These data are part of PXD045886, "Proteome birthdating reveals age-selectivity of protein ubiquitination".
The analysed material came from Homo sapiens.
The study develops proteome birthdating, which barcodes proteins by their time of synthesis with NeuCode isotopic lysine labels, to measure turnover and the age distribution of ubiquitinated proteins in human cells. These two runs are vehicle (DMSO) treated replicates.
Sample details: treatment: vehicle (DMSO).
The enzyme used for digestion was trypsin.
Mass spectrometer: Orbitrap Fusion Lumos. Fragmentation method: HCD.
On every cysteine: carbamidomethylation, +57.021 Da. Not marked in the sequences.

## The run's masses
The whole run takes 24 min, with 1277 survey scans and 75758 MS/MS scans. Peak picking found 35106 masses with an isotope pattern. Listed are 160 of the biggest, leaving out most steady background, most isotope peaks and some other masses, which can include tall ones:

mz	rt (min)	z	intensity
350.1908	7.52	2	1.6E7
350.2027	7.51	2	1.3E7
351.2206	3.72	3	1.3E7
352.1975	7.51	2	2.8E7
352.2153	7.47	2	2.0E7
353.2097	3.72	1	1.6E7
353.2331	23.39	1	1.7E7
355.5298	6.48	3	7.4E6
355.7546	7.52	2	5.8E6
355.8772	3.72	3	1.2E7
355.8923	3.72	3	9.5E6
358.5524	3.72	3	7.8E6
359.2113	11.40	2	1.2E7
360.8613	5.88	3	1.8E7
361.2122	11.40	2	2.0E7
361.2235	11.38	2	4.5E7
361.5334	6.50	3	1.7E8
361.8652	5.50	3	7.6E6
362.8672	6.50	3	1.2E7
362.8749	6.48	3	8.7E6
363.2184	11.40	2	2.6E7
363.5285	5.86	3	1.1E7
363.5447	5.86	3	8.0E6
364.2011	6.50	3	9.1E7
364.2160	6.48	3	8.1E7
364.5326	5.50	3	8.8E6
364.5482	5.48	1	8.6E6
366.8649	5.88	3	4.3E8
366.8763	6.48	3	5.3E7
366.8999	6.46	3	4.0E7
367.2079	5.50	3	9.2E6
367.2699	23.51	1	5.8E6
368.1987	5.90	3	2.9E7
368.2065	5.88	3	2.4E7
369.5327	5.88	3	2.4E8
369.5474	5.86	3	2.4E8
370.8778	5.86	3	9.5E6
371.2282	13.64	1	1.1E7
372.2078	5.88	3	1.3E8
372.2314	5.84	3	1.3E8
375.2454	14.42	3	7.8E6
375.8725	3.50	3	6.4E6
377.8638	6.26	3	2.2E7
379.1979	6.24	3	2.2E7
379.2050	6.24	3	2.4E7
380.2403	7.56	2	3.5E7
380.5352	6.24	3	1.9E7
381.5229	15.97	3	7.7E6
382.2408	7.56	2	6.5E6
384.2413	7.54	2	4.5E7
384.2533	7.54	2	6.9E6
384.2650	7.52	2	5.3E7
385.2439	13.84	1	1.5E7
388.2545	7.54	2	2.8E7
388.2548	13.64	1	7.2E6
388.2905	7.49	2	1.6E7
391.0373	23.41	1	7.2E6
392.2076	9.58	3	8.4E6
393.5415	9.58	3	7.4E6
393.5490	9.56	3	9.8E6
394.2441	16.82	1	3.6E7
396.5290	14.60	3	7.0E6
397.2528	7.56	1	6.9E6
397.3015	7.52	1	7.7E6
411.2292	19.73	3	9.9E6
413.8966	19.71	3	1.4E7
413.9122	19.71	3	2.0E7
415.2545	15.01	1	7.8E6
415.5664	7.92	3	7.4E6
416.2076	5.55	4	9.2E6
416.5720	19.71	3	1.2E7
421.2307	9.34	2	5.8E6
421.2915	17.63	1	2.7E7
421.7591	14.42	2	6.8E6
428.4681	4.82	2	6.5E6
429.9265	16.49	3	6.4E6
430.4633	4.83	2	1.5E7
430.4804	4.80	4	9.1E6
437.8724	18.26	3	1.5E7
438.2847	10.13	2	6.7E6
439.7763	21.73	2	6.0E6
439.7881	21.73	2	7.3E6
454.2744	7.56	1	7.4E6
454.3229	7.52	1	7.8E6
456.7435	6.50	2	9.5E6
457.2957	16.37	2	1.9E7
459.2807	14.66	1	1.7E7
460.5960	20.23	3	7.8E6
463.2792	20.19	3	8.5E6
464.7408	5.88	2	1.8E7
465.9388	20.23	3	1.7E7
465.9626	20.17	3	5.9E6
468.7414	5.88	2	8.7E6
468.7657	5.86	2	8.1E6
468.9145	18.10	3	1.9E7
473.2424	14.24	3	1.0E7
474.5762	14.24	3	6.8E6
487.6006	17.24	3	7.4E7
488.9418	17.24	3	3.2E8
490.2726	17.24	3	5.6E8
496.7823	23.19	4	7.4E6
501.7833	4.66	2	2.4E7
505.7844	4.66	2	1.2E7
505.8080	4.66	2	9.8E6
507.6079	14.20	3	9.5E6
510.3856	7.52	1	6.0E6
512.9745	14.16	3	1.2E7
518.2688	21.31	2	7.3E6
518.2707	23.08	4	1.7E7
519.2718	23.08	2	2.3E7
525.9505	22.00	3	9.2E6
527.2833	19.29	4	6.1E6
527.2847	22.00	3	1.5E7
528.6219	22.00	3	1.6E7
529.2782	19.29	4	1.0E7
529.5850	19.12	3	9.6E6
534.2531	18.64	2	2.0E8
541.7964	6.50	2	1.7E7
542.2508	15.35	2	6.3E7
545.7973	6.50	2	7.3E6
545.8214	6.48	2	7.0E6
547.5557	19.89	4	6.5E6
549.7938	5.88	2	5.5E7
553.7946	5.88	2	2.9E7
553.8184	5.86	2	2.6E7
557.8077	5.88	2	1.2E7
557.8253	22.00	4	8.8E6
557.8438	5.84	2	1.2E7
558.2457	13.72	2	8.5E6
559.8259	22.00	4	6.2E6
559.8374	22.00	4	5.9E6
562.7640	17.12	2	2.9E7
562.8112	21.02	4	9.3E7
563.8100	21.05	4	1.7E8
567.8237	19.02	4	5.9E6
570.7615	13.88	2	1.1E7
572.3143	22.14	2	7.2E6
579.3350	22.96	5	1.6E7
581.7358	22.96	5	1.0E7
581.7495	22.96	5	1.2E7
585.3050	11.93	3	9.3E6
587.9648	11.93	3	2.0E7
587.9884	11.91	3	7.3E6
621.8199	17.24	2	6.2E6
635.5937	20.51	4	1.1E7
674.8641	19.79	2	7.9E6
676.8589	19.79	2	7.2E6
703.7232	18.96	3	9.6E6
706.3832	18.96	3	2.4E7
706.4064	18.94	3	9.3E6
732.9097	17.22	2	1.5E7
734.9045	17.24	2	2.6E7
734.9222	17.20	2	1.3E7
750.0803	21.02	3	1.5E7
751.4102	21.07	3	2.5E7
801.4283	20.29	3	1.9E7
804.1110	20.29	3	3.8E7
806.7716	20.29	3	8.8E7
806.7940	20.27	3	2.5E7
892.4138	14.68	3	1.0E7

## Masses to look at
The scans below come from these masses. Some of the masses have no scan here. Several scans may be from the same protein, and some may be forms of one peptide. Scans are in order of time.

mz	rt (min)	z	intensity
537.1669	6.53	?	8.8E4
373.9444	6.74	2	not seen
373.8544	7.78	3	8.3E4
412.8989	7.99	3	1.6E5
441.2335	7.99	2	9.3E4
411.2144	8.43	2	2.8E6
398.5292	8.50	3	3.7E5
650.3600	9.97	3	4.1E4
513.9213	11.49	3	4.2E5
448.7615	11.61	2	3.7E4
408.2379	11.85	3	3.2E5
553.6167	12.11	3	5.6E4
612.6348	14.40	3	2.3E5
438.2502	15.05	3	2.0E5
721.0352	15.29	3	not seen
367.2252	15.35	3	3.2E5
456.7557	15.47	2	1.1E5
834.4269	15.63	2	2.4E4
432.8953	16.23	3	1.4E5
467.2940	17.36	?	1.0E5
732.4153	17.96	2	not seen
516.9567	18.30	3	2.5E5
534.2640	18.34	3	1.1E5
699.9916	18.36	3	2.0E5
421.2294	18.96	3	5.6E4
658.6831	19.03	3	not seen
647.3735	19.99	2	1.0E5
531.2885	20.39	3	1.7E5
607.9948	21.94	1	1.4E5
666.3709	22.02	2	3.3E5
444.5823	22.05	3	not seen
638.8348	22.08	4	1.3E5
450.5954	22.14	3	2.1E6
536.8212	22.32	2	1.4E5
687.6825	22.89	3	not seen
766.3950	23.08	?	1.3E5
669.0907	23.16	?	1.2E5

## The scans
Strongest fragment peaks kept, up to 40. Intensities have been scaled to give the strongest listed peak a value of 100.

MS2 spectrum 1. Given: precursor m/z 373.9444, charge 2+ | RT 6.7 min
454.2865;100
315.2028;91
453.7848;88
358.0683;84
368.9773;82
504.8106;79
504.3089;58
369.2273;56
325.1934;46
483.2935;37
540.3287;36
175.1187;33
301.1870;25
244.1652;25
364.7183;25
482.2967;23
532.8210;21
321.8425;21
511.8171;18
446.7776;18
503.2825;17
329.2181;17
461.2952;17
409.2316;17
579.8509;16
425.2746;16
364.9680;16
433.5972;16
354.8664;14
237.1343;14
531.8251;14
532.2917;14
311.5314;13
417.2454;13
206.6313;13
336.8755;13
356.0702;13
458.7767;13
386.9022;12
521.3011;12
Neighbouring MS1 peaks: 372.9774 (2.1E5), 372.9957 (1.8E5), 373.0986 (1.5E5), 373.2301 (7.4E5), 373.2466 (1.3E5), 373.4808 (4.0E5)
First choice: unassigned

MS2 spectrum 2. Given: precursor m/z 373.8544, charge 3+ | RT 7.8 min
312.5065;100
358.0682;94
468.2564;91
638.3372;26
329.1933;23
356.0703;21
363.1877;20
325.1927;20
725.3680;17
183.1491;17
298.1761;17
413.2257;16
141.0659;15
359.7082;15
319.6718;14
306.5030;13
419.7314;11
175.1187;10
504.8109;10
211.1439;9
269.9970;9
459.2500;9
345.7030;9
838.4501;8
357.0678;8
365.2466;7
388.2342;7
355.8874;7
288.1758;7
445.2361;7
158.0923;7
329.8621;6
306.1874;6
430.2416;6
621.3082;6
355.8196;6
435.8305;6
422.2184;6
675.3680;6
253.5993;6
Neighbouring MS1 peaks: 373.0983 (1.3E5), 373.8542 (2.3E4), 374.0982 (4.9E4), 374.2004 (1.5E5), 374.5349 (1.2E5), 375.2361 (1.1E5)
First choice: HHCAAITPGR (90%)
Peak assignments:
158.0923: y1-17
175.1187: y1
253.5993: b4(2+)
329.1933: y3
430.2416: y4

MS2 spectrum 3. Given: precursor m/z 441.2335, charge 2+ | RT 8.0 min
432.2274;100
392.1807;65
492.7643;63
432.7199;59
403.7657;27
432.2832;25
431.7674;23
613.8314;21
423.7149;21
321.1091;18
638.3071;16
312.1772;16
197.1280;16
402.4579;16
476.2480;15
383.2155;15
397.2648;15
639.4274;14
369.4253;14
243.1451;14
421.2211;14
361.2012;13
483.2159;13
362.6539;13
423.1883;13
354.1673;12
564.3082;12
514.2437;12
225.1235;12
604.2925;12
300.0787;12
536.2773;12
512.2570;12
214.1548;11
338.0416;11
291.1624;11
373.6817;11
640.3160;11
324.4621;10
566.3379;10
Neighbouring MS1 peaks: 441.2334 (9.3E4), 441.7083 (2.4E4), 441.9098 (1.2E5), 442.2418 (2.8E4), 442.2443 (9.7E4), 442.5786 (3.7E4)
First choice: QLQEAHR (98%)
Peak assignments:
214.1548: a2
225.1235: b2-17
312.1772: y2
383.2155: y3
432.2274: prec-18(2+)
432.7199: prec-17(2+)
512.2570: y4
640.3160: y5

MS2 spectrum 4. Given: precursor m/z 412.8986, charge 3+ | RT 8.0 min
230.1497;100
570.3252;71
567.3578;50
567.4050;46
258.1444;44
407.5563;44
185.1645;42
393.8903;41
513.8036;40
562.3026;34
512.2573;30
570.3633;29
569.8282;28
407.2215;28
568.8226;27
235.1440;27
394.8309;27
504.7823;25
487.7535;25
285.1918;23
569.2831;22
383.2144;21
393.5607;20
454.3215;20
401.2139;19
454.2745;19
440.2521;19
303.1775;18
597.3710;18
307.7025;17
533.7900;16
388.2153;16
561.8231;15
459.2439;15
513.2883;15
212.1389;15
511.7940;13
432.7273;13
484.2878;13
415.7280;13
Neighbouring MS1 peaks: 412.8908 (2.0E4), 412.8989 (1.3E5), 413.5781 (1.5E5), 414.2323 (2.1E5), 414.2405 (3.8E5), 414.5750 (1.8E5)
First choice: LK(+114.04)QLQEAHR (90%)
Peak assignments:
383.2144: y3
407.2215: prec-17(3+)
484.2878: b3
512.2573: y4
562.3026: y8(2+)
597.3710: b4

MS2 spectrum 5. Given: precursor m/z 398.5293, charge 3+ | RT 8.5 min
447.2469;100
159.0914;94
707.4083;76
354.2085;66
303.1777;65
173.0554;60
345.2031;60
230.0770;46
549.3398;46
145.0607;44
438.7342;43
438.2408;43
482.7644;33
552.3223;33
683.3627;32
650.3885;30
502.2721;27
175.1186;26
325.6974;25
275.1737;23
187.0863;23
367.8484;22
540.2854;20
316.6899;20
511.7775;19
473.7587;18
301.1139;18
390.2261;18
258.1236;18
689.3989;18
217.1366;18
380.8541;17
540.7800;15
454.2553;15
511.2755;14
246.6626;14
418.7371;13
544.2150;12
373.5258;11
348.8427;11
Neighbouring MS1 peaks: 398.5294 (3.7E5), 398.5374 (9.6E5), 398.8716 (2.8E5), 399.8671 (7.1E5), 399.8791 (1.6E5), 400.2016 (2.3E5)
First choice: none found

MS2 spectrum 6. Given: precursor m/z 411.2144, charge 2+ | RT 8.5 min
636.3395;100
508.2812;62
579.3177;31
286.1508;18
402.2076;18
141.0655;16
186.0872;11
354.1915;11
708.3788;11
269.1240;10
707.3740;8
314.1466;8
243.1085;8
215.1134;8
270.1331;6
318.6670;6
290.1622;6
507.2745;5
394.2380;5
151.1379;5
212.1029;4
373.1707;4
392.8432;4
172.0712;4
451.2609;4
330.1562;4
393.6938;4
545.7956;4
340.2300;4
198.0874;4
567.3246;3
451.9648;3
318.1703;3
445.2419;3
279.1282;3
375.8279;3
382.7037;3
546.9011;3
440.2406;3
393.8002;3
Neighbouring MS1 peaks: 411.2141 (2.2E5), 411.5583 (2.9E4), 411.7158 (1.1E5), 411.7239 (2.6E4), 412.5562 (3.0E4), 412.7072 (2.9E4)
First choice: GGAGAGGGWK(+4.03) (99%)
Peak assignments:
151.1379: y1
172.0712: GGG internal
186.0872: b3
215.1134: a4
243.1085: b4
286.1508: a5
290.1622: y6(2+)
314.1466: b5
354.1915: y8(2+)
382.7037: y9(2+)
394.2380: y3
402.2076: prec-18(2+)
451.2609: y4
508.2812: y5
579.3177: y6
636.3395: y7
707.3740: y8

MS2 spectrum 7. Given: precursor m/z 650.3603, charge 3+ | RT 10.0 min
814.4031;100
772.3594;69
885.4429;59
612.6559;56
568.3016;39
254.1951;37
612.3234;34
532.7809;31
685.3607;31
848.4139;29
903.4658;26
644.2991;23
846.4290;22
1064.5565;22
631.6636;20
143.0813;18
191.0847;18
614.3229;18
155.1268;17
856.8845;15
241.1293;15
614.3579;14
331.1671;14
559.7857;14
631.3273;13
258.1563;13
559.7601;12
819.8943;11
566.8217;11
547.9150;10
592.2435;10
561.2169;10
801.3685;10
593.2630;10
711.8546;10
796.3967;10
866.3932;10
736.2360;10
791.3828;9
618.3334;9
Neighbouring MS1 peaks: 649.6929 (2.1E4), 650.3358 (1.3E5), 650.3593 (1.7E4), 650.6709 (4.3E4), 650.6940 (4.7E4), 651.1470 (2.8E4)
First choice: unassigned

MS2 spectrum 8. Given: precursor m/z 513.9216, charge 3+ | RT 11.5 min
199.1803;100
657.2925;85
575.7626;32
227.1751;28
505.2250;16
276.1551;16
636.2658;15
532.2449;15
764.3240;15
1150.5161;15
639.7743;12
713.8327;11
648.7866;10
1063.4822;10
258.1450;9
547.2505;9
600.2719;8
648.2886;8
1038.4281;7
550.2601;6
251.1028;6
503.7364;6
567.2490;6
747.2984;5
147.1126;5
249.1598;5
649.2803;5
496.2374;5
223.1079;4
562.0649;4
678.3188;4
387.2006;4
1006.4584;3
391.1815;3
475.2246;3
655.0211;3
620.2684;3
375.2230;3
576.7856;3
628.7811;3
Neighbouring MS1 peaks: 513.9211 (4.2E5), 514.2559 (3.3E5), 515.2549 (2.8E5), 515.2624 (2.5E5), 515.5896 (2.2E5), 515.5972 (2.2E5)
First choice: LIYSGK(+114.04)QMNDEK (99%)
Peak assignments:
147.1126: y1
199.1803: a2
223.1079: YS-28 internal
227.1751: b2
251.1028: YS internal
258.1450: y2-18
276.1551: y2
387.2006: SGK(+114.04) internal
391.1815: y3
503.7364: y7(2+)
505.2250: y4
532.2449: y8(2+)
550.2601: YSGK(+114.04) internal
567.2490: y9-17(2+)
575.7626: y9(2+)
636.2658: y5
648.2886: y10-18(2+)
648.7866: y10-18(2+)+i
657.2925: y10(2+)
713.8327: y11(2+)
747.2984: y6-17
764.3240: y6
1006.4584: y7
1063.4822: y8
1150.5161: y9

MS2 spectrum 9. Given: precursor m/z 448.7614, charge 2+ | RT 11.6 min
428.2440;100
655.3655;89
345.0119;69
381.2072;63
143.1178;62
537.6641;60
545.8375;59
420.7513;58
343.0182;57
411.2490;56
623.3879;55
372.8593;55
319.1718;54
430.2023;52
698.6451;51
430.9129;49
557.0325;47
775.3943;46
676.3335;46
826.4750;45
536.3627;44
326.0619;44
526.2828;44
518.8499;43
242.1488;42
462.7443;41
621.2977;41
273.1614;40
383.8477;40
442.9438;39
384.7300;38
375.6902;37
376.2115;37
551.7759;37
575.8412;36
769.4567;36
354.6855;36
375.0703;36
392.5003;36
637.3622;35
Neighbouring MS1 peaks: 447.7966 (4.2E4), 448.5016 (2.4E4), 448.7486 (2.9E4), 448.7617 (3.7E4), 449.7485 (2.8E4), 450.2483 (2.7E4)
First choice: AGLQVYNK(+4.03) (35%); or anything else (65%)
Peak assignments:
242.1488: b3
376.2115: y6-17(2+)
384.7300: y6(2+)
428.2440: y3
655.3655: y5

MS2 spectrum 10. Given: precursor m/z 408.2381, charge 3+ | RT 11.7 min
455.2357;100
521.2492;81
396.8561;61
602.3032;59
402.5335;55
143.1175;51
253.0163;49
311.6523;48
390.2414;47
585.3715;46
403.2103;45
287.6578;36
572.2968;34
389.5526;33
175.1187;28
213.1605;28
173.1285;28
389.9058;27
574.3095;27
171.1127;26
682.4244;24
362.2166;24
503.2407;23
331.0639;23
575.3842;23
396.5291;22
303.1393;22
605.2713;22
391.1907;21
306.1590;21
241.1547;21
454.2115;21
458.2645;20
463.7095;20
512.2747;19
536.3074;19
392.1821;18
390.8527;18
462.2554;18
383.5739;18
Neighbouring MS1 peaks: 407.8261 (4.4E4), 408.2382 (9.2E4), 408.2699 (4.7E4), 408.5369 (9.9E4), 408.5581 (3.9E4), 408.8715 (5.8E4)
First choice: AVLCPPPVK(+114.04)K (60%); or AVLCPPPVKK(+114.04) (30%)
Peak assignments (top candidate):
143.1175: a2
171.1127: b2
390.2414: y6(2+)
585.3715: y4
682.4244: y5

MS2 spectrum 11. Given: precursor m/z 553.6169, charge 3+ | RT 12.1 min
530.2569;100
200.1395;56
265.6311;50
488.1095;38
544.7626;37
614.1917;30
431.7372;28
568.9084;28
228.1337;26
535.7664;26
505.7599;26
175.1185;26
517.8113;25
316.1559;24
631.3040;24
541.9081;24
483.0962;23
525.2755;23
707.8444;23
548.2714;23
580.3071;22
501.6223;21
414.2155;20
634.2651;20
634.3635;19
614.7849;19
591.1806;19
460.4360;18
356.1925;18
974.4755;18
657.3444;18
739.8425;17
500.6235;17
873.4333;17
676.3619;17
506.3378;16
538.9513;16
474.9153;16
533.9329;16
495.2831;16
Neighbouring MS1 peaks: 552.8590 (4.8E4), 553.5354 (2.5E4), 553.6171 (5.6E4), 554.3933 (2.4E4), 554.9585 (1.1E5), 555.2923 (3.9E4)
First choice: NLQSK(+114.04)TELTPEER (99%)
Peak assignments:
175.1185: y1
200.1395: a2
228.1337: b2
265.6311: y4(2+)
316.1559: y5(2+)
356.1925: b3
505.7599: b8-18(2+)
530.2569: y4
631.3040: y5
707.8444: y11-17(2+)
873.4333: y7
974.4755: y8

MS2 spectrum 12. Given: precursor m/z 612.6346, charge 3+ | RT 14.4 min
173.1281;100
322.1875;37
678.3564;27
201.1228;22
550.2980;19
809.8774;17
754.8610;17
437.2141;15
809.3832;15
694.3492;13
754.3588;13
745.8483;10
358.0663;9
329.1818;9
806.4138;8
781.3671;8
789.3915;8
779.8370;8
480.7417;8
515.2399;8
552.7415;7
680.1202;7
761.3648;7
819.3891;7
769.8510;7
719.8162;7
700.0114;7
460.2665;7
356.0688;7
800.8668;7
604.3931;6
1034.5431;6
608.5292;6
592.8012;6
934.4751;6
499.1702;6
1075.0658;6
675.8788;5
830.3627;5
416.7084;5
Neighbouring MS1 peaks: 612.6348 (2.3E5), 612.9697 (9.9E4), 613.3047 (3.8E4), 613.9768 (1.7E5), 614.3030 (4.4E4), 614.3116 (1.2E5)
First choice: SLQSK(+114.04)DEQQQLDFR (99%)
Peak assignments:
173.1281: a2
201.1228: b2
322.1875: y2
329.1818: b3
437.2141: y3
550.2980: y4
678.3564: y5
745.8483: y11-17(2+)
754.3588: y11(2+)
754.8610: y11(2+)+i
789.3915: y6-17
806.4138: y6
809.3832: y12-18(2+)
809.8774: y12-17(2+)
934.4751: y7

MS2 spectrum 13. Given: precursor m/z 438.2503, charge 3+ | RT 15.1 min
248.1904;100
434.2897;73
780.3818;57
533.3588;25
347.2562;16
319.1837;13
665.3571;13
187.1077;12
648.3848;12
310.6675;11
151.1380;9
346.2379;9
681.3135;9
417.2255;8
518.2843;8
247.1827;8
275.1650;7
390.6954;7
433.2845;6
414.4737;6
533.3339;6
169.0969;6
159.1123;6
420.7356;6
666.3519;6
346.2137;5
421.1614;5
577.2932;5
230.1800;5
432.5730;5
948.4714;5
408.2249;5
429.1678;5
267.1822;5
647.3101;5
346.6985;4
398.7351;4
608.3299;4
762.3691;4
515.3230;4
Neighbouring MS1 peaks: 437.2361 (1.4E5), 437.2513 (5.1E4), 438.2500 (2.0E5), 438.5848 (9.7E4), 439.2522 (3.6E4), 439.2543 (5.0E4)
First choice: no confident match

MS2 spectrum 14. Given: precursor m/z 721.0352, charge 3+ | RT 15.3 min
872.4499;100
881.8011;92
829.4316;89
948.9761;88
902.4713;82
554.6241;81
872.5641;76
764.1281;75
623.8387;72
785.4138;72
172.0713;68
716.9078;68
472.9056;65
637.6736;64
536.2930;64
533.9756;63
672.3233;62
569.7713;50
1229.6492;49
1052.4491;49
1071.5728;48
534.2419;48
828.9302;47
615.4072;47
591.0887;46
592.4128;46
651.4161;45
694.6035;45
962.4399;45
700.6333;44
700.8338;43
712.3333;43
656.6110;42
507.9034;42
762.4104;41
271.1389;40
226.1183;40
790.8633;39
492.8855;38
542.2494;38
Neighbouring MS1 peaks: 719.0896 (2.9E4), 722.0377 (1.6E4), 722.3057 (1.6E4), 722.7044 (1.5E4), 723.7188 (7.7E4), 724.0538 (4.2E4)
First choice: GNVFSSPTAAGTPNKETAGLK(+114.04) (80%); or GNVFSSPTAAGTPNK(+114.04)ETAGLK (10%)
Peak assignments (top candidate):
172.0713: b2
271.1389: b3
536.2930: y9(2+)
785.4138: y15(2+)
828.9302: y16(2+)
829.4316: y16(2+)+i
872.4499: y17(2+)
1071.5728: y9
1229.6492: y11

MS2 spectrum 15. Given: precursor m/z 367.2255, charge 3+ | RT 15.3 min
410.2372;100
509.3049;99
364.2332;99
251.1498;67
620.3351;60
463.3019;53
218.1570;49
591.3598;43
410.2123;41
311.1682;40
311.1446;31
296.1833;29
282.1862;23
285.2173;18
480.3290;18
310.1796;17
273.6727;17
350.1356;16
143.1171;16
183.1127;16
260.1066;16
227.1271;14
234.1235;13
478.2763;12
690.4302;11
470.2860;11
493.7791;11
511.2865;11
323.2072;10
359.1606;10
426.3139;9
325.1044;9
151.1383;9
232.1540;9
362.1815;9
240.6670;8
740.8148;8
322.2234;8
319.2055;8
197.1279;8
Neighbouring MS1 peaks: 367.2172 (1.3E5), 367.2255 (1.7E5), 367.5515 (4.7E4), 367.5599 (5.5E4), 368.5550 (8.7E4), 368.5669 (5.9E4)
First choice: LHIVQVVCK(+4.03) (99%)
Peak assignments:
151.1383: y1
232.1540: b4(2+)
251.1498: b2
260.1066: VC internal
296.1833: b5(2+)
311.1682: y2
364.2332: b3
410.2372: y3
463.3019: b4
478.2763: HIVQ internal
509.3049: y4
591.3598: b5
620.3351: y5-17
690.4302: b6

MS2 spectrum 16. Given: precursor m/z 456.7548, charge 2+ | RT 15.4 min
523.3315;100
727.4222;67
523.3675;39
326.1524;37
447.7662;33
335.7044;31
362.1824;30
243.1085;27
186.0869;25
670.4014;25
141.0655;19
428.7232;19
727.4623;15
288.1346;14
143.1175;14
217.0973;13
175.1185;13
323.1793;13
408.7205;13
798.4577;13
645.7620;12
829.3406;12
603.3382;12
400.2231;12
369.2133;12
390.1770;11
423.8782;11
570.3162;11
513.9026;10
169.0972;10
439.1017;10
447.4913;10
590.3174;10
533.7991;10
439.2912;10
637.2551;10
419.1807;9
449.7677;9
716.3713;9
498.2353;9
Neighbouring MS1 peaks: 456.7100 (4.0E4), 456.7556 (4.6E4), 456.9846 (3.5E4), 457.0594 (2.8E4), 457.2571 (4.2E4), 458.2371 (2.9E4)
First choice: GGAGPIERR (55%); or anything else (45%)
Peak assignments:
175.1185: y1
186.0869: b3
243.1085: b4
335.7044: y5(2+)
670.4014: y5
727.4222: y6
798.4577: y7

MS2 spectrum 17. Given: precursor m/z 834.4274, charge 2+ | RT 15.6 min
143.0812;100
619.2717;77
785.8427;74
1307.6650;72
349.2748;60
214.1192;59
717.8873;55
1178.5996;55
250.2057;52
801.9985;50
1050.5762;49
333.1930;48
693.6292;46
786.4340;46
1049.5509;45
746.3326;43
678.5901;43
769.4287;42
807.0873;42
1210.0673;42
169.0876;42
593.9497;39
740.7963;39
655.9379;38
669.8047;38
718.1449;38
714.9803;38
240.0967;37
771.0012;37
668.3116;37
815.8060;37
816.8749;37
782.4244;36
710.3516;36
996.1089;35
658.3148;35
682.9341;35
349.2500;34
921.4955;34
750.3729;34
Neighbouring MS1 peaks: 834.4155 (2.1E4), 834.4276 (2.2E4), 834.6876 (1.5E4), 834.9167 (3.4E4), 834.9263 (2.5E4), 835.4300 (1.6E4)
First choice: AAAFEEQENETVVVK(+4.03) (99%)
Peak assignments:
143.0812: b2
214.1192: b3
250.2057: y2
349.2748: y3
619.2717: b6
1307.6650: y11

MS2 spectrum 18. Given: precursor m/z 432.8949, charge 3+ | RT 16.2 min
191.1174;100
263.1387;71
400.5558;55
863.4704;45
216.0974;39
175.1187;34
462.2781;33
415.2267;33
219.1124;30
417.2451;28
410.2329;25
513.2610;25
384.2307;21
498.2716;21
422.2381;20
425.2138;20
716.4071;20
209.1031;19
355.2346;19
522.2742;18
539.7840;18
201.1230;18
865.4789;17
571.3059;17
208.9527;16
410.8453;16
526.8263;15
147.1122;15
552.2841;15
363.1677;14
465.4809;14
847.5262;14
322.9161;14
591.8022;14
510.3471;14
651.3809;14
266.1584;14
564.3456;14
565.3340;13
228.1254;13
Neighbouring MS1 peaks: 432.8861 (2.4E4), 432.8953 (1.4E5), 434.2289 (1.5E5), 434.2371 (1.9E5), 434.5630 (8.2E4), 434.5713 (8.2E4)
First choice: AFSQFGK(+114.04)LER (99%)
Peak assignments:
175.1187: y1
191.1174: a2
219.1124: b2
363.1677: FSQ internal
417.2451: y3
539.7840: y8(2+)
716.4071: y5
863.4704: y6

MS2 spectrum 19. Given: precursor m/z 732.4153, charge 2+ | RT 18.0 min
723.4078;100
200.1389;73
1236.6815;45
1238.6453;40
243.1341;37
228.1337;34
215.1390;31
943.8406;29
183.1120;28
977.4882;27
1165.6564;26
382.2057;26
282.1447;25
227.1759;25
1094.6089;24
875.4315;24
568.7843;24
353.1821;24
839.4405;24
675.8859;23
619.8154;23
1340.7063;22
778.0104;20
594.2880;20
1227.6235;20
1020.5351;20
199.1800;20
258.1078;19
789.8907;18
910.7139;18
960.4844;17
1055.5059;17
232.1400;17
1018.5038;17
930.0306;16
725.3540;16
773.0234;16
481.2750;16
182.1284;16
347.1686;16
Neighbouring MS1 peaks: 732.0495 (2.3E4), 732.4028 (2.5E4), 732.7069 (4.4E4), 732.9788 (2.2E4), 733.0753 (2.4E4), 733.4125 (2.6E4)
First choice: QVAASTAQLLVACK(+4.03) (70%); or anything else (30%)
Peak assignments:
200.1389: a2
228.1337: b2
282.1447: b3-17
353.1821: b4-17
382.2057: y3
481.2750: y4
723.4078: prec-18(2+)
1094.6089: y10
1165.6564: y11
1236.6815: y12

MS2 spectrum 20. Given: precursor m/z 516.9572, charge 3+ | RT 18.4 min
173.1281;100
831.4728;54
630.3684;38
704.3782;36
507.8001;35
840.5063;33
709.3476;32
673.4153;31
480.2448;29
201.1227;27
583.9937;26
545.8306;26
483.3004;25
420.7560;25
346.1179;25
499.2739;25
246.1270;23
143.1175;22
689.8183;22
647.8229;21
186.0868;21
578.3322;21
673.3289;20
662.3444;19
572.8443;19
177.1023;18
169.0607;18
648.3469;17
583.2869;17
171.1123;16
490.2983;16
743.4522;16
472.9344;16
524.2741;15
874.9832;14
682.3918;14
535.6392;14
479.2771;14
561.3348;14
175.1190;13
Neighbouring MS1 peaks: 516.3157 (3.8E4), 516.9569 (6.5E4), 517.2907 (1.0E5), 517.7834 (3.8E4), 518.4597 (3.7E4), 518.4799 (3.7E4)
First choice: no peptide assigned

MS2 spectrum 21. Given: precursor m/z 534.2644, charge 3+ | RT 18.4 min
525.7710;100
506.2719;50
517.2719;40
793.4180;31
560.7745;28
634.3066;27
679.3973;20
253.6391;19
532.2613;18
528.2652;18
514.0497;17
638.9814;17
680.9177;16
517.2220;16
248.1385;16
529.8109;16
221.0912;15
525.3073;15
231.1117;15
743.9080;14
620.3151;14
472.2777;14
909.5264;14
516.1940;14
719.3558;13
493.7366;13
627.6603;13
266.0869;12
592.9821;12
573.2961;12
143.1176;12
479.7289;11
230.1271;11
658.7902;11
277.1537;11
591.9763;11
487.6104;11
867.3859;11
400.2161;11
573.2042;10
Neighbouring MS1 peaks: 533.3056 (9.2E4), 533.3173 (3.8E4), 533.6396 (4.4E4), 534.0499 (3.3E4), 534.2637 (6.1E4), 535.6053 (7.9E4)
First choice: YGLFK(+114.04)EENPYAR (99%)
Peak assignments:
221.0912: b2
253.6391: y4(2+)
506.2719: y4
528.2652: prec-18(3+)
560.7745: y8(2+)
620.3151: y5
634.3066: y9(2+)
719.3558: y11(2+)

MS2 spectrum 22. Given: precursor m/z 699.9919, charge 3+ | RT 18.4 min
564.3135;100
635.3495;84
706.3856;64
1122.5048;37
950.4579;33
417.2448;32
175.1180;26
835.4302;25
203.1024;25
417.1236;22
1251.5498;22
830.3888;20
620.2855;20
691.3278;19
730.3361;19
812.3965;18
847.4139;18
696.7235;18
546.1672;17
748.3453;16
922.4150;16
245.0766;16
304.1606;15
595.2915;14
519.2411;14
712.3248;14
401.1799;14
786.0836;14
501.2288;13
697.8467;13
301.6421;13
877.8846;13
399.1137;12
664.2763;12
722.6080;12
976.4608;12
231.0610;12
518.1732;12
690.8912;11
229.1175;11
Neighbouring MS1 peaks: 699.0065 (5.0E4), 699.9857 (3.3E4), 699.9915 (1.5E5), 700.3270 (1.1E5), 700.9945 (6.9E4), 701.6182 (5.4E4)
First choice: TTTTNTQVEGDDEAAFLER (99%)
Peak assignments:
175.1180: y1
203.1024: b2
229.1175: VE internal
231.0610: DD internal
245.0766: DE internal
304.1606: y2
417.1236: EGDD internal
417.2448: y3
501.2288: b5-18
519.2411: b5
564.3135: y4
620.2855: b6
635.3495: y5
706.3856: y6
730.3361: b7-18
748.3453: b7
830.3888: b8-17
835.4302: y7
847.4139: b8
950.4579: y8
976.4608: b9
1122.5048: y10
1251.5498: y11

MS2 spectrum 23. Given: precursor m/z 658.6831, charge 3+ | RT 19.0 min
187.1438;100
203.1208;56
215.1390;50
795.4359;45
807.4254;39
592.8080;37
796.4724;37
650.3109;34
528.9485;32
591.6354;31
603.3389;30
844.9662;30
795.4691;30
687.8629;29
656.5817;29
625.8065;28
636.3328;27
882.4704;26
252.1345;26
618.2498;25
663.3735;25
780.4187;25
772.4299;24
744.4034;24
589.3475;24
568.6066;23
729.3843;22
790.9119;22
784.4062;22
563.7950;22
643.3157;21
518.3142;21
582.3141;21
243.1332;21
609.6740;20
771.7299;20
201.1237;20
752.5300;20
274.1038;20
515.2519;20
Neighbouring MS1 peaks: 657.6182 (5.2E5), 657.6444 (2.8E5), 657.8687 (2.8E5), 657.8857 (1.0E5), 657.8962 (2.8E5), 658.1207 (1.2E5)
First choice: MVQQLGKAEAAALTETAK(+114.04) (60%); or anything else (40%)
Peak assignments:
203.1208: a2
582.3141: b5-18
687.8629: y13(2+)
744.4034: y14(2+)

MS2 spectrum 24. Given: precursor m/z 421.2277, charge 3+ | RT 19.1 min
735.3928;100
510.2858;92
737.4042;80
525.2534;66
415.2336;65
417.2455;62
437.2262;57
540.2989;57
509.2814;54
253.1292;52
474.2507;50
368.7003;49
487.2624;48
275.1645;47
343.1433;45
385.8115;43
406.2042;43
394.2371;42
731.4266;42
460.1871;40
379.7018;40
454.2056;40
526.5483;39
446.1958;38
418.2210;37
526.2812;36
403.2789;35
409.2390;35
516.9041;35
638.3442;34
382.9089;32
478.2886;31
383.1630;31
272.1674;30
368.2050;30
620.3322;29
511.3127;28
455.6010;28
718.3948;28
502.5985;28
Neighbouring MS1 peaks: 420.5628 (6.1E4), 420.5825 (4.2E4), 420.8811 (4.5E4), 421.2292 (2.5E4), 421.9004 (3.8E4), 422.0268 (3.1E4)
First choice: no confident match

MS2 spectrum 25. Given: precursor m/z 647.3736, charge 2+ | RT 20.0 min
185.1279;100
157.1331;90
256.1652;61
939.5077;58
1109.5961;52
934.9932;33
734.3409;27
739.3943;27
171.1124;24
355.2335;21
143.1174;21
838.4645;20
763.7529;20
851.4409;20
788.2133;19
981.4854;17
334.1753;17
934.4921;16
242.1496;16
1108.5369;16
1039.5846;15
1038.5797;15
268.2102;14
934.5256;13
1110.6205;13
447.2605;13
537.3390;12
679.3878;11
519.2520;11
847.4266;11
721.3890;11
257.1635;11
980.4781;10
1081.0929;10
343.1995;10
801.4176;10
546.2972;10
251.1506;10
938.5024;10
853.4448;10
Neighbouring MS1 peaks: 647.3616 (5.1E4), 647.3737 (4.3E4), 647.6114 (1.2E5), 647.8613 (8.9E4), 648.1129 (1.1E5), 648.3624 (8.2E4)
First choice: AIAVTVQEMVTK(+4.03) (85%); or anything else (15%)
Peak assignments:
143.1174: AV-28 internal
157.1331: a2
171.1124: AV internal
185.1279: b2
256.1652: b3
355.2335: b4
537.3390: b6-18
721.3890: y6-18
739.3943: y6
838.4645: y7
939.5077: y8
1038.5797: y9
1039.5846: y9+i

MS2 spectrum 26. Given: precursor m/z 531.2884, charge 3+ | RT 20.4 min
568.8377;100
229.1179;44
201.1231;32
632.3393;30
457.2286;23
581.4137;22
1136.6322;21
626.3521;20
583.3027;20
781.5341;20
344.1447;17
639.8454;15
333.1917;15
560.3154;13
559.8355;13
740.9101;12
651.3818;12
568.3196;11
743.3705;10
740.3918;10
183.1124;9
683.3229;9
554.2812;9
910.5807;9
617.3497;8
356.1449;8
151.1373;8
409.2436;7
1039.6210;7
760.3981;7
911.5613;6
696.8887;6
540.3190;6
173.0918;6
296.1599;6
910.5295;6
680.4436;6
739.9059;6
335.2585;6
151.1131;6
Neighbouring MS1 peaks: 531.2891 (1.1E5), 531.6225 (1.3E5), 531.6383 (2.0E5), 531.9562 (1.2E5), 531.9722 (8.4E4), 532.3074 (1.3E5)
First choice: EAIIK(+114.04)YQGLEWK (90%)
Peak assignments:
173.0918: a2
296.1599: b3-18
333.1917: y2
409.2436: b4-18
583.3027: y8(2+)
632.3393: y5
639.8454: y9(2+)
651.3818: b5-18
743.3705: y6-17
760.3981: y6

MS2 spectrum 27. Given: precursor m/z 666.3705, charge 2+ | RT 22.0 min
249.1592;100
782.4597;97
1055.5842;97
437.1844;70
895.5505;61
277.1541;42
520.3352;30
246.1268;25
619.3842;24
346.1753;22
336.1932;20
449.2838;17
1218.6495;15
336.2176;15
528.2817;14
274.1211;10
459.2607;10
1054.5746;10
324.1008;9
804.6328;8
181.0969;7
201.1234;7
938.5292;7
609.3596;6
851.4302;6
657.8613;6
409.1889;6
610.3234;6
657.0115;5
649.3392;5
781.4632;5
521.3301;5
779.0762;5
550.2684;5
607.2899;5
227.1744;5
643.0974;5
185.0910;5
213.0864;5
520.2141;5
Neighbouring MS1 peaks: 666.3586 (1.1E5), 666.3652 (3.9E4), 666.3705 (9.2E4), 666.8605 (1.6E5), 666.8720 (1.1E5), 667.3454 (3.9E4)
First choice: LYCIYVAIGQK(+4.03) (99%)
Peak assignments:
246.1268: CI-28 internal
249.1592: a2
274.1211: CI internal
277.1541: b2
324.1008: YC internal
336.2176: y3
409.1889: a3
437.1844: b3
520.3352: y5
550.2684: b4
657.8613: prec-17(2+)
895.5505: y8
1055.5842: y9
1218.6495: y10

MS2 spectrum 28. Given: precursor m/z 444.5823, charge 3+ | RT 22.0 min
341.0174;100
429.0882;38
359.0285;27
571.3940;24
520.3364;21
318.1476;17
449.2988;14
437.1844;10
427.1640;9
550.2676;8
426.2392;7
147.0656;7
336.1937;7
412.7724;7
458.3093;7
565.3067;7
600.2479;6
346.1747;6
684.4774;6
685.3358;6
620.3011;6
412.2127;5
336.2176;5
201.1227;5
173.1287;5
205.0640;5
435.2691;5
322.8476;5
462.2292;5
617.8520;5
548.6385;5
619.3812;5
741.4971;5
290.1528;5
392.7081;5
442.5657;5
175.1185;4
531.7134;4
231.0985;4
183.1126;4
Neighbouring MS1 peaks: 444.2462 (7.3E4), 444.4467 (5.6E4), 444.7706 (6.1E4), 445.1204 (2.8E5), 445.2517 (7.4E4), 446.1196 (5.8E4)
Same neutral mass as scan 27, in a different charge state and at about the same time. Recurring here: scan 27's b3, b4, y3 and y5.
First choice: LYCIYVAIGQK(+4.03) (80%); or anything else (20%)
Peak assignments:
336.2176: y3
437.1844: b3
449.2988: y4
520.3364: y5
550.2676: b4

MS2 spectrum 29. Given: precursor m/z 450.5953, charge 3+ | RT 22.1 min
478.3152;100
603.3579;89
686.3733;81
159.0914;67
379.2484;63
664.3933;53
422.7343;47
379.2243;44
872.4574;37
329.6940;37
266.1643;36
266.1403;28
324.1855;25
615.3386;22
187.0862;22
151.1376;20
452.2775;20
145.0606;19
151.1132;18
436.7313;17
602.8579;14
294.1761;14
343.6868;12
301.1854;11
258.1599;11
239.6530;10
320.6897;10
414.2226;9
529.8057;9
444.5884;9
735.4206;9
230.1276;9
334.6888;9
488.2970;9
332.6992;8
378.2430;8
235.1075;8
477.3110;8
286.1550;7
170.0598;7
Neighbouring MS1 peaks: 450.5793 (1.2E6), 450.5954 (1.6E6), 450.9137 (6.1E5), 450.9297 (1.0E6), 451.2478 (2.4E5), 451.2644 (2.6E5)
First choice: none found

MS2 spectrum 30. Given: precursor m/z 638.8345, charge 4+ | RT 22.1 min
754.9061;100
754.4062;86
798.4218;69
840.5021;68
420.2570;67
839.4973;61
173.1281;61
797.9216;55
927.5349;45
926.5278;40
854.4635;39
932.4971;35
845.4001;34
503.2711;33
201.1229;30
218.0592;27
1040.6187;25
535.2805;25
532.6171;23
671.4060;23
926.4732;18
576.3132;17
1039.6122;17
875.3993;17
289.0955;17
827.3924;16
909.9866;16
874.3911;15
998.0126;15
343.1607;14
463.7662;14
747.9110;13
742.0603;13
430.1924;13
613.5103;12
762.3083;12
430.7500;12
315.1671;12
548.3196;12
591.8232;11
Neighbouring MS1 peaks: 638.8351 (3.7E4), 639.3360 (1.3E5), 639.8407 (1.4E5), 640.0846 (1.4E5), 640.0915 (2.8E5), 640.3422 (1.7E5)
First choice: TVNDLSSQLSPLDLHPSLK(+114.04)MSR (90%)
Peak assignments:
173.1281: a2
201.1229: b2
315.1671: b3
343.1607: NDL internal
430.1924: b4
503.2711: y12(3+)
535.2805: y8(2+)
576.3132: PLDLH internal
591.8232: y9(2+)
754.4062: y12(2+)
754.9061: y12(2+)+i
797.9216: y13(2+)
798.4218: y13(2+)+i
827.3924: b8-18
845.4001: b8
854.4635: y14(2+)
909.9866: y15-17(2+)
932.4971: y7

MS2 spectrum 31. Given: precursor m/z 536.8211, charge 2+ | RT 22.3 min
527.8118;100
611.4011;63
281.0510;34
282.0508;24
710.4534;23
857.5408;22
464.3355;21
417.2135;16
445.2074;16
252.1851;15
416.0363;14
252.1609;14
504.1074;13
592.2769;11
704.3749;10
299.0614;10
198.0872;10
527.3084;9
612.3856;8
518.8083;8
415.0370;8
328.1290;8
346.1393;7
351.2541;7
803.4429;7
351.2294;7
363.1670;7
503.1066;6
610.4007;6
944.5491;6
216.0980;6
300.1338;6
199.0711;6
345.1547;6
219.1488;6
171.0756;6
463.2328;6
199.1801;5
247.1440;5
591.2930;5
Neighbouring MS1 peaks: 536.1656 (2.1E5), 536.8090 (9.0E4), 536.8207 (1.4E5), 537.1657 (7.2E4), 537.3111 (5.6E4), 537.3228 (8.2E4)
First choice: QSFVFIVTK(+4.03) (99%)
Peak assignments:
198.0872: b2-18
199.0711: b2-17
216.0980: b2
219.1488: FV-28 internal
247.1440: FV internal
252.1851: y2
345.1547: b3-18
346.1393: b3-17
351.2541: y3
363.1670: b3
445.2074: b4-17
464.3355: y4
527.8118: prec-18(2+)
591.2930: b5-18
592.2769: b5-17
611.4011: y5
704.3749: b6-18
803.4429: b7-18
857.5408: y7

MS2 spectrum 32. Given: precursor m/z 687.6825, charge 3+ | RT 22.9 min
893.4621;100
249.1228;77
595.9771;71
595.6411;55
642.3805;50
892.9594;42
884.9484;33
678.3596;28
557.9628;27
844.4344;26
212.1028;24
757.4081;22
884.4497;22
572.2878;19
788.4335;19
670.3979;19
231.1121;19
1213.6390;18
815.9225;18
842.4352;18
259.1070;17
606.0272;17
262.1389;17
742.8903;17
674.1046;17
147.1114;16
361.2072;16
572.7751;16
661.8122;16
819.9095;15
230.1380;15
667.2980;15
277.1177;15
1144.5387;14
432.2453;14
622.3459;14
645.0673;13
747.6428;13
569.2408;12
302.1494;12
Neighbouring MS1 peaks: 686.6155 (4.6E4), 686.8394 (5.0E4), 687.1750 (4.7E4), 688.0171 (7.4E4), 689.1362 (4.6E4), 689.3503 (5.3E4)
First choice: EFPGFLENQK(+114.04)DPLAVDK (99%)
Peak assignments:
147.1114: y1
249.1228: a2
259.1070: b2-18
262.1389: y2
277.1177: b2
302.1494: FPG internal
361.2072: y3
432.2453: y4
595.6411: y15(3+)
595.9771: y15(3+)+i
642.3805: y6
757.4081: y7
815.9225: y13(2+)
844.4344: y14(2+)
884.4497: y15-17(2+)
884.9484: y15-17(2+)+i
892.9594: y15(2+)

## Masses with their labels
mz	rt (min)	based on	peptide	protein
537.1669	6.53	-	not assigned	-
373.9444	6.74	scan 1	not assigned	-
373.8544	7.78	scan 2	HHCAAITPGR	GLG1
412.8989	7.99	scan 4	LK(+114.04)QLQEAHR	UTRN
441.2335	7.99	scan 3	QLQEAHR	UTRN
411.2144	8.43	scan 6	GGAGAGGGWK(+4.03)	GLG1
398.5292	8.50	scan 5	not assigned	-
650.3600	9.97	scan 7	not assigned	-
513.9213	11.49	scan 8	LIYSGK(+114.04)QMNDEK	NEDD8
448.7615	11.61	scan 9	AGLQVYNK(+4.03) (only a guess)	CD59, if the peptide is right
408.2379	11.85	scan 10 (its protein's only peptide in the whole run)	AVLCPPPVK(+114.04)K (site uncertain)	RAC1 (or a close relative) (rests on one peptide)
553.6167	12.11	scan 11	NLQSK(+114.04)TELTPEER	UTRN
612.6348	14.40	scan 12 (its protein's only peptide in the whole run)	SLQSK(+114.04)DEQQQLDFR	PTK7 (rests on one peptide)
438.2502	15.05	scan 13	not assigned	-
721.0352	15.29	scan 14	GNVFSSPTAAGTPNKETAGLK(+114.04) (site uncertain)	CALD1
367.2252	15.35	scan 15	LHIVQVVCK(+4.03)	CLIC1
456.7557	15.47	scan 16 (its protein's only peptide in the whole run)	GGAGPIERR (uncertain)	TTC9C, if the peptide is right (rests on one peptide)
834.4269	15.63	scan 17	AAAFEEQENETVVVK(+4.03)	TLN1
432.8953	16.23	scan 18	AFSQFGK(+114.04)LER	SYNCRIP
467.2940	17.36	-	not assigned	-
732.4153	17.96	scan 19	QVAASTAQLLVACK(+4.03) (uncertain)	TLN1 (or a close relative), if the peptide is right
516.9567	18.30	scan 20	not assigned	-
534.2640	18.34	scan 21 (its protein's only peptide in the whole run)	YGLFK(+114.04)EENPYAR	PTTG1IP (rests on one peptide)
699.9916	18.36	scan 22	TTTTNTQVEGDDEAAFLER	CALD1
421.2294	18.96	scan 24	not assigned	-
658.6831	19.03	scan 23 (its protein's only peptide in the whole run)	MVQQLGKAEAAALTETAK(+114.04) (uncertain)	ABCC4, if the peptide is right (rests on one peptide)
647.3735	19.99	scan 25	AIAVTVQEMVTK(+4.03)	TLN1
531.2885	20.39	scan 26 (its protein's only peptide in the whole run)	EAIIK(+114.04)YQGLEWK	ABCB6 (rests on one peptide)
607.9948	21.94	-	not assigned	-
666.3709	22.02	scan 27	LYCIYVAIGQK(+4.03)	ATP5F1A
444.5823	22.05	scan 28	LYCIYVAIGQK(+4.03) (uncertain)	ATP5F1A, if the peptide is right
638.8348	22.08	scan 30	TVNDLSSQLSPLDLHPSLK(+114.04)MSR	UTRN
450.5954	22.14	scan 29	not assigned	-
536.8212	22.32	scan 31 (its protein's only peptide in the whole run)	QSFVFIVTK(+4.03)	PPCS (rests on one peptide)
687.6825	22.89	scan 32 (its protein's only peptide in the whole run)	EFPGFLENQK(+114.04)DPLAVDK	S100A10 (rests on one peptide)
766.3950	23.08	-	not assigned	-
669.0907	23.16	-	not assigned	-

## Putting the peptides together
- Scans 2 and 6: 2 peptides of Golgi apparatus protein 1 (GLG1, Q92896). These scans cover residues 102-111 and 1077-1086 of its 1179 residues.
- Scans 3, 4, 11 and 30: 4 peptides of Utrophin (UTRN, P46939). These scans cover residues 2641-2653, 2751-2772 and 2792-2800 of its 3433 residues.
- Scans 14 and 22: 2 peptides of Caldesmon (CALD1, Q05682). These scans cover residues 81-99 and 719-739 of its 793 residues.
- Scans 17 and 25: 2 peptides of Talin-1 (TLN1, Q9Y490). These scans cover residues 1863-1874 and 2477-2491 of its 2541 residues. Scan 19 may belong here too.